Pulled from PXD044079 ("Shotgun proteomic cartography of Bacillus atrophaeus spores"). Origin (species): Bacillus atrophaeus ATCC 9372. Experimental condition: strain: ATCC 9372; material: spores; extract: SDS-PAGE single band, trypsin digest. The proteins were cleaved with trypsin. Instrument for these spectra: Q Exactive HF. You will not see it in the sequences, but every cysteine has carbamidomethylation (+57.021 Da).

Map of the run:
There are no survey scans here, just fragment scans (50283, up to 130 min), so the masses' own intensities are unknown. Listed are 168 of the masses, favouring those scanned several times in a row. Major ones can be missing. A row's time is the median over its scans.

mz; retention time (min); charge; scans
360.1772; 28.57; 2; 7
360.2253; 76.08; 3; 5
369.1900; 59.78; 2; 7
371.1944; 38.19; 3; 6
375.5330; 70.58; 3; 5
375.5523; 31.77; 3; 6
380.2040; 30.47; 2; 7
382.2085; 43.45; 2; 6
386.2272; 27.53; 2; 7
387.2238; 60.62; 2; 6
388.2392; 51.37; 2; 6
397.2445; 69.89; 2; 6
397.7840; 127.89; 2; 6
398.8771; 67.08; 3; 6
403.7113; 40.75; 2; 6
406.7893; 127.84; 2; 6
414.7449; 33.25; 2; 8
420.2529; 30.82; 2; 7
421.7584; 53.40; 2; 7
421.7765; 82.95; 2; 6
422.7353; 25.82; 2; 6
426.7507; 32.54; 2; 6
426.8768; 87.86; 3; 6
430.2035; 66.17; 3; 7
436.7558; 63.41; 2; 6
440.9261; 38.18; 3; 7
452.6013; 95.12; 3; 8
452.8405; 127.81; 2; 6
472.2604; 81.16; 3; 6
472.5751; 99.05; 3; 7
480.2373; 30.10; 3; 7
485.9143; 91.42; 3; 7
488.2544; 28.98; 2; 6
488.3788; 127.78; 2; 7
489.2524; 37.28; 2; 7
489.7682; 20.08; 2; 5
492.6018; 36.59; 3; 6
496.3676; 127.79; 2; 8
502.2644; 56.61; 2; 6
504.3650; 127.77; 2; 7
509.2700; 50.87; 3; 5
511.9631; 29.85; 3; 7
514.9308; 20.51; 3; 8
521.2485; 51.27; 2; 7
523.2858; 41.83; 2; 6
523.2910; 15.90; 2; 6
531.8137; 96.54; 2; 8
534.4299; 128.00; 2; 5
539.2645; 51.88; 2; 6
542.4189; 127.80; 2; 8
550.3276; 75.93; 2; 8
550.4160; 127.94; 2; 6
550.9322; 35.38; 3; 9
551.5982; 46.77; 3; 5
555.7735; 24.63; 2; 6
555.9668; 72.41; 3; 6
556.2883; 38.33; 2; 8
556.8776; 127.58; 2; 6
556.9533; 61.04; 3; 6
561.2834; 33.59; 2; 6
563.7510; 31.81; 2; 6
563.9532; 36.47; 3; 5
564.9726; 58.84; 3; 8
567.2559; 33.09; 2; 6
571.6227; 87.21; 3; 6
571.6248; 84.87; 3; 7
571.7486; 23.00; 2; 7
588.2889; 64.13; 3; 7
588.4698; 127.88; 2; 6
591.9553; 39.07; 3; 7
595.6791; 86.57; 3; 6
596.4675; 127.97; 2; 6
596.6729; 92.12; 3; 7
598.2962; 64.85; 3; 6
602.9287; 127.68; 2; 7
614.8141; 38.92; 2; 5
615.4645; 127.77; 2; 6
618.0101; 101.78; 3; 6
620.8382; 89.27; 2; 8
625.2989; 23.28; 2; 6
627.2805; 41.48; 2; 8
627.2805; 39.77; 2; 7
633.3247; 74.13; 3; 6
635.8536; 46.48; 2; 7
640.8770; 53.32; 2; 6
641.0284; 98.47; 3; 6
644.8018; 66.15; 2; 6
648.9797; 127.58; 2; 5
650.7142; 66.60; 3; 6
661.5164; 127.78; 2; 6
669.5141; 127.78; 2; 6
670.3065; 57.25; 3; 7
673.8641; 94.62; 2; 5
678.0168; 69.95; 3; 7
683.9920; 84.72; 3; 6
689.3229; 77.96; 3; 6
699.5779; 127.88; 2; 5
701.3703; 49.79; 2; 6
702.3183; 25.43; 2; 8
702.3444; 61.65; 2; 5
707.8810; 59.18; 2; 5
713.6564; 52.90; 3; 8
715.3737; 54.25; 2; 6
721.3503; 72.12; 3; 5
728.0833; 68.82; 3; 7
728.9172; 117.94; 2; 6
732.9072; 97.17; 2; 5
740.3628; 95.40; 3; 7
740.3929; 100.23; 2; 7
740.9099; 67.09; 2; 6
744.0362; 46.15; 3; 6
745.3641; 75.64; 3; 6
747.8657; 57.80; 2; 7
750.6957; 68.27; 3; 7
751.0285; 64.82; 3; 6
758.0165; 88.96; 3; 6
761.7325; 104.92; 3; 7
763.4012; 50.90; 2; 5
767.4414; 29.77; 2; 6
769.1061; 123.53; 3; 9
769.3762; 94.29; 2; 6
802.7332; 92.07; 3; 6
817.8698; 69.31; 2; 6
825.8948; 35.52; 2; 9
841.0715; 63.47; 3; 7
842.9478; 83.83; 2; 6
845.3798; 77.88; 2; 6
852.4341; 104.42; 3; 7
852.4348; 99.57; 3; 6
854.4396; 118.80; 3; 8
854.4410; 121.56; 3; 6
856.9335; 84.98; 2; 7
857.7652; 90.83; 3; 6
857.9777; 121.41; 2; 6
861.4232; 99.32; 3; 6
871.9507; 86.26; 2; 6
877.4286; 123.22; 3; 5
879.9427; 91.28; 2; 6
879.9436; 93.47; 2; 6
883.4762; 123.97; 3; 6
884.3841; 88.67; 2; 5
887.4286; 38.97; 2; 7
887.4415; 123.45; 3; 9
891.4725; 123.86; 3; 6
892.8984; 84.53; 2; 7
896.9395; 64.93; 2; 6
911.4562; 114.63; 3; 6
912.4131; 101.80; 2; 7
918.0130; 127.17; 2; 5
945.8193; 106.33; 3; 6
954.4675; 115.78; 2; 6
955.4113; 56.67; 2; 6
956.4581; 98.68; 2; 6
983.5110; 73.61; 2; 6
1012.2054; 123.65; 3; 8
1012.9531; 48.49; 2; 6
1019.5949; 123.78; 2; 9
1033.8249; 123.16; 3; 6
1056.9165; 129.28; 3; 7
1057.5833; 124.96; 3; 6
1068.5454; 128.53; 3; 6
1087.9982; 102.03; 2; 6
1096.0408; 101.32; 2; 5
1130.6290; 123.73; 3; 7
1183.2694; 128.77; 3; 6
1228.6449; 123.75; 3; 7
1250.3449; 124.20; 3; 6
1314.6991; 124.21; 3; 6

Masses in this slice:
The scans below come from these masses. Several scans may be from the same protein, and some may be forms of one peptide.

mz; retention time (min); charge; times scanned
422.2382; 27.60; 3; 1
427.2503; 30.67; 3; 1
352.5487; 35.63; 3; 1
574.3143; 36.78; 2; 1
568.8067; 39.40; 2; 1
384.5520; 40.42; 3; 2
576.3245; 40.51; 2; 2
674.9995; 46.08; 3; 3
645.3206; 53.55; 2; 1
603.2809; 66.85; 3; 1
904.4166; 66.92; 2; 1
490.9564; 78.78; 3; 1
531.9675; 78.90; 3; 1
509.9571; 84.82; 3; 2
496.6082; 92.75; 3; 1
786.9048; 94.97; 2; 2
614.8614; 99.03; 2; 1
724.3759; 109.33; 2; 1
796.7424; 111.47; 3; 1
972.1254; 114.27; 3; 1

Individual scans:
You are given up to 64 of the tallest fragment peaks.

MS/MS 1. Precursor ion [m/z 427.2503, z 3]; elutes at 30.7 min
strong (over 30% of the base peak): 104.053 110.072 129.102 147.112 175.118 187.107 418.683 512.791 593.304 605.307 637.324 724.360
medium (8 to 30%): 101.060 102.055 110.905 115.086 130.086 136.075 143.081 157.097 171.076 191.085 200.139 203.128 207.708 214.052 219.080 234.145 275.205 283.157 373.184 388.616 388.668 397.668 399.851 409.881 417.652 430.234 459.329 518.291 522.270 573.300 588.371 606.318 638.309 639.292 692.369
Annotation:
y1 +K 147.112
y2 +K 275.205
y4 +IA 459.329
y5 +E 588.371
y9 2+ 512.791
b2 +AA 143.081
b5 +IHE 522.270
b6 +A 593.304
b7 +V 692.369
y1-H2O 129.102
y1-NH3 130.086
a2 115.086
E immonium 102.055
H immonium 110.072
Possible identities:
  AAIHEAVEIAKK - high

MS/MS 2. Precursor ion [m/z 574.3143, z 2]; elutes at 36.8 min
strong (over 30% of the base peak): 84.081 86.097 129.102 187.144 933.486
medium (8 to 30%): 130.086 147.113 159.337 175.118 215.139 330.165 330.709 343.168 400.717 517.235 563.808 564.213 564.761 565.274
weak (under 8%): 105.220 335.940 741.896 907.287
Annotation:
y1 +K 147.113
y8 933.486
b2 +TL 215.139
b3 +D 330.165
y1-H2O 129.102
y1-NH3 130.086
a2 187.144
K-NH3 immonium 84.081
L/I immonium 86.097
Possible identities:
  TLDALEETKK - fairly high

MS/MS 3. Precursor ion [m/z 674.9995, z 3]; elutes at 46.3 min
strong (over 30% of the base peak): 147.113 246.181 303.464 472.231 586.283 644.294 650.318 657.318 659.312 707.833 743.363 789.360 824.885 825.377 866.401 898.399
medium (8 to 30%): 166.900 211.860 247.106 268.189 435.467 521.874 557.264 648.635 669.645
Annotation: -
Possible identities: unassigned

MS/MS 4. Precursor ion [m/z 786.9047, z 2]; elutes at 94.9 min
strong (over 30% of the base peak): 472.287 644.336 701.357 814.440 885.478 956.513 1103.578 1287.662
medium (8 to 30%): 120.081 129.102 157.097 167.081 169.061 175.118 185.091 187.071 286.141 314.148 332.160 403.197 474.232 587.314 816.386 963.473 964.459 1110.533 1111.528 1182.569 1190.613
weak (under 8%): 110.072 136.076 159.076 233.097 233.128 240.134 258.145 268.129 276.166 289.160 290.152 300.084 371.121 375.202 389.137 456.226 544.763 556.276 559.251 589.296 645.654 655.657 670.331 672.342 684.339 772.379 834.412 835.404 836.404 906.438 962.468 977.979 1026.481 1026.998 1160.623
Annotation:
y1 +R 175.118
y2 +T 276.166
y4 +PV 472.287
y5 +D 587.314
y6 +N 701.357
y7 +I 814.440
y8 +A 885.478
y9 +A 956.513
y10 +F 1103.578
y11 +S 1190.613
y12 +P 1287.662
y12 2+ 644.336
b2 +EG 187.071
b3 +V 286.141
b2-H2O 169.061
b3-H2O 268.129
a2 159.076
a3 258.145
internal GV-CO 129.102
internal GV 157.097
internal PS-H2O 167.081
internal PS 185.091
internal FAA 290.152
internal PSF-H2O 314.148
internal PSF 332.160
internal PSFA 403.197
internal PSFAA 474.232
F immonium 120.081
Possible identities:
  EGVPSFAAINDPVTR - high

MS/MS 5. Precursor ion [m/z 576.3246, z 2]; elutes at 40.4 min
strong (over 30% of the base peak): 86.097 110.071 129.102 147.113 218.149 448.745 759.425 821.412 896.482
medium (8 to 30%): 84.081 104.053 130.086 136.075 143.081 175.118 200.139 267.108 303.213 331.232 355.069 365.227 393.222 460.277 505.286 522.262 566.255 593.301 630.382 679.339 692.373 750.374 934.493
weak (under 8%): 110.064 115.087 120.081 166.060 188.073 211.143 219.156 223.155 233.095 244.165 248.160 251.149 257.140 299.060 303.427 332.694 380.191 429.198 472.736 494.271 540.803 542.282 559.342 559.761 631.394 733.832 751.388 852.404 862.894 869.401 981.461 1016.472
Relative to scan 1, this peptide measures about 128.09 Da lighter. Shared peaks include that scan's b2, b5, b6, b7 and y1. Shifted by that mass, divided by the ion's charge: that scan's y4 to 331.232 (y3 here), y5 to 460.277 (y4 here), y9 2+ to 448.745 (y8 2+ here).
Annotation:
y1 +K 147.113
y2 +A 218.149
y3 +I 331.232
y4 +E 460.277
y5 +V 559.342
y6 +A 630.382
y7 +E 759.425
y8 +H 896.482
y8 2+ 448.745
y9 2+ +I 505.286
y10 2+ +A 540.803
b2 +AA 143.081
b4 +IH 393.222
b5 +E 522.262
b6 +A 593.301
b7 +V 692.373
b8 +E 821.412
b9 +I 934.493
y1-H2O 129.102
y1-NH3 130.086
y2-H2O 200.139
b10-H2O 2+ 494.271
a2 115.087
a4 365.227
internal IH-CO 223.155
internal IH 251.149
internal HE 267.108
internal IHE 380.191
internal EAVE 429.198
K-NH3 immonium 84.081
L/I immonium 86.097
H immonium 110.071
Possible identities:
  AAIHEAVEIAK - high

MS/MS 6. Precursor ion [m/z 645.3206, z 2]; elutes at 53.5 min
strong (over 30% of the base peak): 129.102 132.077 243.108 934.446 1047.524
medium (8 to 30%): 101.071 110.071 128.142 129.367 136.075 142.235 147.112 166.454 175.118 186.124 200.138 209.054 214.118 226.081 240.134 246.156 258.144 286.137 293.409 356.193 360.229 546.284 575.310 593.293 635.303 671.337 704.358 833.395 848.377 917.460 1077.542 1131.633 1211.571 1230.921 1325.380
Annotation:
y1 +R 175.118
y5 575.310
y6 +E 704.358
y7 +E 833.395
y8 +T 934.446
y9 +L 1047.524
b2 +NQ 243.108
b3 +L 356.193
b2-NH3 226.081
Q immonium 101.071
Possible identities:
  NQLTEEEALSR - high

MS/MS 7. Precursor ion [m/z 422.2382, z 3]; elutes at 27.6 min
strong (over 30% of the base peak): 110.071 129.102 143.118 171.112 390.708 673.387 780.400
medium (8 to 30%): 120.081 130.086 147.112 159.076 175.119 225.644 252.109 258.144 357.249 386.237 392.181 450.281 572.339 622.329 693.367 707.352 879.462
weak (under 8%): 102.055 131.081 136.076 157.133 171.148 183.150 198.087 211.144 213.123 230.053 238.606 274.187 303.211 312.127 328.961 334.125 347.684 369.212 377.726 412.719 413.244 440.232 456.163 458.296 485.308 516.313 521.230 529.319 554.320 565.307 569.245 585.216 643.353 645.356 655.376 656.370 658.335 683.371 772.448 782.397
Annotation:
y1 +R 175.119
y2 +K 303.211
y3 +F 450.281
y3 2+ 225.644
y4 +D 565.307
y5 +G 622.329
y6 +A 693.367
y7 +S 780.400
y7 2+ 390.708
y8 +V 879.462
y8 2+ 440.232
b4 386.237
b5 +V 485.308
b6 +S 572.339
b4-NH3 369.212
b8-NH3 683.371
internal SAV 258.144
F immonium 120.081
Possible identities:
  KSAVVSAGDFKR - high

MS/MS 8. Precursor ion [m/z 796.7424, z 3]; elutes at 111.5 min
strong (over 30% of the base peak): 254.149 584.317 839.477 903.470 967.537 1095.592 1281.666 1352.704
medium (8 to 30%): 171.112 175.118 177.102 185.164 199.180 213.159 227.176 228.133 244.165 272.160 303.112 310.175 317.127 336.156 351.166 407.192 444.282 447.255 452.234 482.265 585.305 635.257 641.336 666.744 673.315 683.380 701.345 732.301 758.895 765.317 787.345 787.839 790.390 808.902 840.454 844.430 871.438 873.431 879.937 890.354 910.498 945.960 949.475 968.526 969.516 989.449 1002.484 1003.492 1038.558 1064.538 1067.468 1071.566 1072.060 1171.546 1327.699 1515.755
Annotation:
y5 447.255
y6 +H 584.317
y7 +V 683.380
y9 +GV 839.477
y10 +A 910.498
y11 +G 967.537
y12 +A 1038.558
y13 +G 1095.592
y14 +W 1281.666
y14 2+ 641.336
y15 +A 1352.704
y16 +Y 1515.755
y17 2+ +T 808.902
y18 2+ +A 844.430
y19 2+ +A 879.937
y21 2+ +NM 1002.484
b3 +GTI 272.160
y19-NH3 2+ 871.438
b3-H2O 254.149
b5-NH3 482.265
a3 244.165
internal IL-CO 199.180
internal IL 227.176
internal LN 228.133
internal NMA 317.127
internal ATY 336.156
internal AATY 407.192
Possible identities:
  GTILNMAATYAWGAGAGVVHSAAAK - high

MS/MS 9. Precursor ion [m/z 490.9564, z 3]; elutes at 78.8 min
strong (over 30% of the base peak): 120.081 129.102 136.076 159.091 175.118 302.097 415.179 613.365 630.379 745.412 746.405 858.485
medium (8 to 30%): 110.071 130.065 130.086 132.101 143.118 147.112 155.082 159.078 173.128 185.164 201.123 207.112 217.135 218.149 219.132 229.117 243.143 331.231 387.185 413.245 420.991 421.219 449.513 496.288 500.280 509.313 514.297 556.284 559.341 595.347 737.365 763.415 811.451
Annotation:
y1 +K 147.112
y2 +A 218.149
y3 +I 331.231
y5 +DI 559.341
y6 +A 630.379
y7 +D 745.412
y8 +I 858.485
b2 +NK 243.143
b4 +GI 413.245
b5 +T 514.297
b6 +V 613.365
y1-H2O 129.102
y1-NH3 130.086
y2-NH3 201.123
b5-H2O 496.288
b6-H2O 595.347
internal DAD 302.097
internal IDAD 415.179
Possible identities:
  NKGITVIDADIIAK - high

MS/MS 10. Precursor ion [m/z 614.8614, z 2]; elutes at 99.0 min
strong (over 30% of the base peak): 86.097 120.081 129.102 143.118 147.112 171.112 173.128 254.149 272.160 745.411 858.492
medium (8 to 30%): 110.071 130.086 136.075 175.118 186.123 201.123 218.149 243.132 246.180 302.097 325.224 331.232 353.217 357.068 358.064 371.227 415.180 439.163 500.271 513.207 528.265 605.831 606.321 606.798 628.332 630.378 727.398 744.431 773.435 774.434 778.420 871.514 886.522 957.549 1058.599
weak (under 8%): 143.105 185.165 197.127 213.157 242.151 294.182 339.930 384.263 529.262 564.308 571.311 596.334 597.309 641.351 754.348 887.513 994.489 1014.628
Against scan 9, this peptide measures about 242.14 Da lighter. Shared peaks include that scan's y1, y2, y3, y6, y7 and y8. Shifted by that mass: that scan's b5 to 272.160 (b3 here), b6 to 371.227 (b4 here).
Annotation:
y1 +K 147.112
y2 +A 218.149
y3 +I 331.232
y6 +ADI 630.378
y7 +D 745.411
y8 +I 858.492
y9 +V 957.549
y10 +T 1058.599
b2 +GI 171.112
b3 +T 272.160
b4 +V 371.227
y1-H2O 129.102
y1-NH3 130.086
y2-NH3 201.123
y7-H2O 727.398
b3-H2O 254.149
b4-H2O 353.217
a2 143.118
internal VI-CO 185.165
internal VI 213.157
internal DAD 302.097
internal IDAD 415.180
L/I immonium 86.097
Possible identities:
  GITVIDADIIAK - high

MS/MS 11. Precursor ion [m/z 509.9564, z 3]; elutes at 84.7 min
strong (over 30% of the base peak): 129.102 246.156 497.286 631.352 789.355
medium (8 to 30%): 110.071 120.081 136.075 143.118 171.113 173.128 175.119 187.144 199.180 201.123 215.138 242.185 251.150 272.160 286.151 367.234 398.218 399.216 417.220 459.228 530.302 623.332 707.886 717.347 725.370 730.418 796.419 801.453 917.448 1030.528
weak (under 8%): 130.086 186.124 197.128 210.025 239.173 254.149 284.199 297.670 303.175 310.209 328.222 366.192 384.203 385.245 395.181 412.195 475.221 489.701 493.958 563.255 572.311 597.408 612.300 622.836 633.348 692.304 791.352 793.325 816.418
Annotation:
y1 +R 175.119
y2 +A 246.156
y5 +AMD 563.255
y6 +E 692.304
y7 +P 789.355
y7 2+ 395.181
y8 +K 917.448
y8 2+ 459.228
y9 +I 1030.528
y10 2+ +I 572.311
y11 2+ +T 622.836
y13 2+ +GL 707.886
b2 +LG 171.113
b3 +L 284.199
b4 +T 385.245
b4-H2O 367.234
b12-NH3 2+ 633.348
a2 143.118
internal GLT-H2O 254.149
internal GLT 272.160
internal LTI-H2O 310.209
internal LTI 328.222
y11 2+ 13C 623.332
Possible identities:
  LGLTIIKPEAMDAR - high

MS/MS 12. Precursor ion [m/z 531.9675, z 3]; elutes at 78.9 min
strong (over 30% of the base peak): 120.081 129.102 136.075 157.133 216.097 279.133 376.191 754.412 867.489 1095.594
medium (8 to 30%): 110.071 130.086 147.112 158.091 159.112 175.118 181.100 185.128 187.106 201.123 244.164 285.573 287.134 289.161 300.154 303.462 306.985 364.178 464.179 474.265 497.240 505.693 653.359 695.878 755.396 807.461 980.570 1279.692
Annotation: -
Possible identities: no reliable match

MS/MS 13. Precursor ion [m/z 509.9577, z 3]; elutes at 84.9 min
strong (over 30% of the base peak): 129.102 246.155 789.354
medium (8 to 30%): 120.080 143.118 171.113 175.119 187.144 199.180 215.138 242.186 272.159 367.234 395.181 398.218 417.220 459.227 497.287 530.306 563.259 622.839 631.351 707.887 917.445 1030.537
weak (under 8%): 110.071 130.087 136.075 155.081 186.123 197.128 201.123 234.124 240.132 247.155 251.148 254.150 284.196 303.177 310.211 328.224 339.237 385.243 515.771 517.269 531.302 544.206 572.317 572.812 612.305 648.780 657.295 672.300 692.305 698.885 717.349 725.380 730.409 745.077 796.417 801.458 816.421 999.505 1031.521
Same precursor as scan 11 and at about the same time. Shared peaks include that scan's y7, y7 2+, y8, y8 2+, y9, y10 2+, y11 2+ and y13 2+.
Annotation:
y1 +R 175.119
y2 +A 246.155
y5 +AMD 563.259
y6 +E 692.305
y7 +P 789.354
y7 2+ 395.181
y8 +K 917.445
y8 2+ 459.227
y9 +I 1030.537
y9 2+ 515.771
y10 2+ +I 572.317
y11 2+ +T 622.839
y13 2+ +GL 707.887
b2 +LG 171.113
b3 +L 284.196
b4 +T 385.243
y13-H2O 2+ 698.885
b4-H2O 367.234
a2 143.118
internal LT-CO 187.144
internal LT-H2O 197.128
internal LT 215.138
internal IK 242.186
internal GLT-H2O 254.150
internal GLT 272.159
internal LTI-H2O 310.211
internal LTI 328.224
internal IKP 339.237
internal PEAMD 544.206
Possible identities:
  LGLTIIKPEAMDAR - high

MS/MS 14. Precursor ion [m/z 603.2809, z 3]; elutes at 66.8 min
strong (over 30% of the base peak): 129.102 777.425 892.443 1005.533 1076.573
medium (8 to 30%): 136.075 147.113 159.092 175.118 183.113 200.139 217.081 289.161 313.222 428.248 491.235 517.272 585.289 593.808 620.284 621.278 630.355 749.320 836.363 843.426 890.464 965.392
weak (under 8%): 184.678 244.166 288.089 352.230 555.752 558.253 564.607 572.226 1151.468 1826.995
Annotation:
y1 +R 175.118
y2 +N 289.161
y4 +AM 491.235
y5 +E 620.284
y6 +E 749.320
y7 +S 836.363
y8 +E 965.392
y9 +W 1151.468
b8 843.426
W immonium 159.092
Possible identities:
  TGGAEKLWESEEAMNR - high
Probably co-isolated: KAIDFLVENR (2+), giving b2 200.139, b3 313.222, b4 428.248, y4 517.272, y5 630.355, y6 777.425, y7 892.443, y8 1005.533, y9 1076.573

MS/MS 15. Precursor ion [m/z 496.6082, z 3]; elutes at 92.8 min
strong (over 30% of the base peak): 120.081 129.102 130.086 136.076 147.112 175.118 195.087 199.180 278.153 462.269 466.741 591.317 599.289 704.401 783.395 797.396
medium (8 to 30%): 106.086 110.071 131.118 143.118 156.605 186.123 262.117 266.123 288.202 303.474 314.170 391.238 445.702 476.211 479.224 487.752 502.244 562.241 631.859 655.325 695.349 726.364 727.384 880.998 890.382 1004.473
Annotation:
y1 +K 147.112
y2 +M 278.153
y3 +L 391.238
y4 +A 462.269
y5 +E 591.317
y6 +L 704.401
b5 599.289
y1-H2O 129.102
y1-NH3 130.086
b6-NH3 695.349
internal ALE 314.170
Possible identities:
  NNVRDIALEALMK as its M+1 isotope - high

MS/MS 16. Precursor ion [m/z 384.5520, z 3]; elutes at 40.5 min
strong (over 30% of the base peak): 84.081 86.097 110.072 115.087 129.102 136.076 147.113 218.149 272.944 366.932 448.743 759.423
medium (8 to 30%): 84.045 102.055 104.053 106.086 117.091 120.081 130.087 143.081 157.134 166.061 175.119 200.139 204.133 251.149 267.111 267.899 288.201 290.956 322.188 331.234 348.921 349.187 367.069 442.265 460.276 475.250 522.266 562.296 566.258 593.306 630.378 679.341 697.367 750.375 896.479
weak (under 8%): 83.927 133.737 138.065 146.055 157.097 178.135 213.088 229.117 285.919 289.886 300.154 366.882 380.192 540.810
The same neutral mass as scan 5, at another charge and at about the same time. Recurring here: that scan's y2, y3, y4, y6, y7, y8, y8 2+ and y10 2+.
Annotation:
y1 +K 147.113
y2 +A 218.149
y3 +I 331.234
y4 +E 460.276
y6 +AV 630.378
y7 +E 759.423
y8 +H 896.479
y8 2+ 448.743
y10 2+ +AI 540.810
b2 +AA 143.081
b5 +IHE 522.266
b6 +A 593.306
y1-H2O 129.102
y1-NH3 130.087
y2-H2O 200.139
y4-H2O 442.265
a2 115.087
internal VE 229.117
internal IH 251.149
internal HE 267.111
internal EAV 300.154
internal AIH 322.188
internal IHE 380.192
E-H2O immonium 84.045
K-NH3 immonium 84.081
L/I immonium 86.097
E immonium 102.055
H immonium 110.072
Possible identities:
  AAIHEAVEIAK - high

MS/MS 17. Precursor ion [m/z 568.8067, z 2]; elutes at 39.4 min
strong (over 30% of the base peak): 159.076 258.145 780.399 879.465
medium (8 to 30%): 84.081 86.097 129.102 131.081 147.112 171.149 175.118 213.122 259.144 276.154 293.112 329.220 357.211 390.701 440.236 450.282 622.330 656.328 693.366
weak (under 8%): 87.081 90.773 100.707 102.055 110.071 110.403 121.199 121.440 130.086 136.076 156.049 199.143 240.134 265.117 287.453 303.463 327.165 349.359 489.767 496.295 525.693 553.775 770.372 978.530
Compared with scan 7, the neutral mass is about 128.09 Da lighter. The peaks in common include scan 7's y1, y3, y5, y6, y7, y7 2+, y8 and y8 2+. Moved by the same mass: that scan's b4 to 258.145 (b3 here), b5 to 357.211 (b4 here).
Annotation:
y1 +R 175.118
y3 +FK 450.282
y5 +GD 622.330
y6 +A 693.366
y7 +S 780.399
y7 2+ 390.701
y8 +V 879.465
y8 2+ 440.236
y9 +V 978.530
y9 2+ 489.767
b2 +SA 159.076
b3 +V 258.145
b4 +V 357.211
b3-H2O 240.134
a2 131.081
a4 329.220
internal VV-CO 171.149
internal VV 199.143
K-NH3 immonium 84.081
Possible identities:
  SAVVSAGDFKR - high

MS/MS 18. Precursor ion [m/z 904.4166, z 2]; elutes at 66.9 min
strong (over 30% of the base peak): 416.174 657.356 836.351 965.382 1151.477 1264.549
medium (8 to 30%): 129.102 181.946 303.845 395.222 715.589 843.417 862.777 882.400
The same neutral mass as scan 14, at another charge and at about the same time. Recurring here: scan 14's b8, y7, y8 and y9.
Annotation:
y7 836.351
y8 +E 965.382
y9 +W 1151.477
y10 +L 1264.549
b5 416.174
b7 +KL 657.356
b8 +W 843.417
Possible identities:
  TGGAEKLWESEEAMNR - fairly high

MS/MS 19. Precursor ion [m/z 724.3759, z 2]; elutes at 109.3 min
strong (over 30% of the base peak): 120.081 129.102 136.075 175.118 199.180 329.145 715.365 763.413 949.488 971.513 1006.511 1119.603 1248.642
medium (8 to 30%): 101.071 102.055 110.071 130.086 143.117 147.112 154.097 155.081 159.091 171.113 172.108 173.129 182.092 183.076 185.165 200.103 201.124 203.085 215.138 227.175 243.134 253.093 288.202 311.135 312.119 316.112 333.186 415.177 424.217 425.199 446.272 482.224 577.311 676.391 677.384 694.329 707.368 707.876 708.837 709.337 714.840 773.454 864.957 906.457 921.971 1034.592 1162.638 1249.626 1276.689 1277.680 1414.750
Annotation:
y1 +R 175.118
y3 +TG 333.186
y4 +L 446.272
y5 +M 577.311
y7 +SV 763.413
y8 +W 949.488
y9 +G 1006.511
y10 +L 1119.603
y11 +E 1248.642
b2 +QA 200.103
b3 +E 329.145
b2-H2O 182.092
b2-NH3 183.076
b3-H2O 311.135
b3-NH3 312.119
b4-H2O 424.217
b4-NH3 425.199
b5-NH3 482.224
a1 101.071
a2 172.108
prec-H2O 2+ 715.365
internal LG-CO 143.117
internal LG 171.113
internal LT 215.138
internal EL 243.134
E immonium 102.055
W immonium 159.091
Possible identities:
  QAELGWSVMLTGR - fairly high

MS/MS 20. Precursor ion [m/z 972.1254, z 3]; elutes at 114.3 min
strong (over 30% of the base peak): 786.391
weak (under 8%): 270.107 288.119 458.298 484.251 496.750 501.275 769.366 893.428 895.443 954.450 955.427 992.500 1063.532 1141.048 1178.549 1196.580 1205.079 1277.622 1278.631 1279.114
Annotation:
y8 895.443
y9 +P 992.500
y9 2+ 496.750
y10 +A 1063.532
y11 +D 1178.549
y12 +V 1277.622
y20 2+ 1141.048
y21 2+ +Q 1205.079
y22 2+ +F 1278.631
b3 +ASE 288.119
y21-NH3 2+ 1196.580
b3-H2O 270.107
Possible identities:
  ASEAFQDDEFDRILVDAPCSGFGVIR - fairly high

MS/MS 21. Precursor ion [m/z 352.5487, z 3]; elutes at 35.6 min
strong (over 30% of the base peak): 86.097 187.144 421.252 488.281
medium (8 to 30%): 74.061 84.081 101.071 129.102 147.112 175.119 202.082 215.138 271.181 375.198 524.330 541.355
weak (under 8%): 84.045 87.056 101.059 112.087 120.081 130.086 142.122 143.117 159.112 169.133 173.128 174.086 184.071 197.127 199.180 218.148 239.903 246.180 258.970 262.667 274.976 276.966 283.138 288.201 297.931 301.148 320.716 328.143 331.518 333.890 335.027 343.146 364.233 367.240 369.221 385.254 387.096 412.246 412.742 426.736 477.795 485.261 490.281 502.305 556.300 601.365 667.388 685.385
Annotation:
y1 +R 175.119
y4 +PLR 541.355
y4 2+ 271.181
y5 2+ +V 320.716
y6 2+ +S 364.233
y7 2+ +N 421.252
y8 2+ +L 477.795
b2 +TL 215.138
y4-NH3 524.330
y4-NH3 2+ 262.667
y7-H2O 2+ 412.246
y7-NH3 2+ 412.742
b2-H2O 197.127
a1 74.061
a2 187.144
internal NS-CO 174.086
internal NS-H2O 184.071
internal NS 202.082
internal NSV-H2O 283.138
internal NSV 301.148
L/I immonium 86.097
N immonium 87.056
R-NH3 immonium 112.087
Possible identities:
  TLNSVPLRR - high

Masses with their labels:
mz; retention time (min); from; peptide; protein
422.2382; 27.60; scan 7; KSAVVSAGDFKR; rpmI
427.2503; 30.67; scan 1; AAIHEAVEIAKK; 16S rRNA (cytosine(967)-C(5))-methyltransferase (A0ABM5LW38)
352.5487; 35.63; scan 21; TLNSVPLRR; Short chain dehydrogenase (A0ABN3Z8U5)
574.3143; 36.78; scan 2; TLDALEETKK; Short chain dehydrogenase (A0ABN3Z8U5)
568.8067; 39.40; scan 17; SAVVSAGDFKR; rpmI
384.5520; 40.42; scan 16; AAIHEAVEIAK; 16S rRNA (cytosine(967)-C(5))-methyltransferase (A0ABM5LW38)
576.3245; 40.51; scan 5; AAIHEAVEIAK; 16S rRNA (cytosine(967)-C(5))-methyltransferase (A0ABM5LW38)
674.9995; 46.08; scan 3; unknown; -
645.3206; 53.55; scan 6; NQLTEEEALSR; coaE
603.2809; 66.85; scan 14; TGGAEKLWESEEAMNR; Short chain dehydrogenase (A0ABN3Z8U5)
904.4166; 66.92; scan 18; TGGAEKLWESEEAMNR; Short chain dehydrogenase (A0ABN3Z8U5)
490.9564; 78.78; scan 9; NKGITVIDADIIAK; coaE
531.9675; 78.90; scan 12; unknown; -
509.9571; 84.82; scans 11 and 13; LGLTIIKPEAMDAR; 16S rRNA (cytosine(967)-C(5))-methyltransferase (A0ABM5LW38)
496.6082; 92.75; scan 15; NNVRDIALEALMK as its M+1 isotope; 16S rRNA (cytosine(967)-C(5))-methyltransferase (A0ABM5LW38)
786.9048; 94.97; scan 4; EGVPSFAAINDPVTR; 16S rRNA (cytosine(967)-C(5))-methyltransferase (A0ABM5LW38)
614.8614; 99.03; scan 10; GITVIDADIIAK; coaE
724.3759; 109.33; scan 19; QAELGWSVMLTGR; Short chain dehydrogenase (A0ABN3Z8U5)
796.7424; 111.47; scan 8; GTILNMAATYAWGAGAGVVHSAAAK; Short chain dehydrogenase (A0ABN3Z8U5)
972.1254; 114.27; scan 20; ASEAFQDDEFDRILVDAPCSGFGVIR; 16S rRNA (cytosine(967)-C(5))-methyltransferase (A0ABM5LW38)

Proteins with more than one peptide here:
- Scans 1, 4, 5, 11, 13, 15, 16 and 20: 6 peptides of 16S rRNA (cytosine(967)-C(5))-methyltransferase (BATR1942_05665, A0ABM5LW38). These scans cover residues 4-16, 98-109, 129-143, 299-312 and 314-339 of its 447 residues.
- Scans 2, 8, 14, 18, 19 and 21: 5 peptides of Short chain dehydrogenase (BATR1942_04800, A0ABN3Z8U5). These scans cover residues 23-45, 133-157 and 190-214 of its 254 residues.
- Scans 6, 9 and 10: 3 peptides of Dephospho-CoA kinase (coaE, A0ABM5LZP8). These scans cover residues 24-37 and 148-158 of its 197 residues.
- Scans 7 and 17: 2 peptides of Large ribosomal subunit protein bL35 (rpmI, A0ABN3ZBM0). These scans cover residues 46-57 of its 66 residues.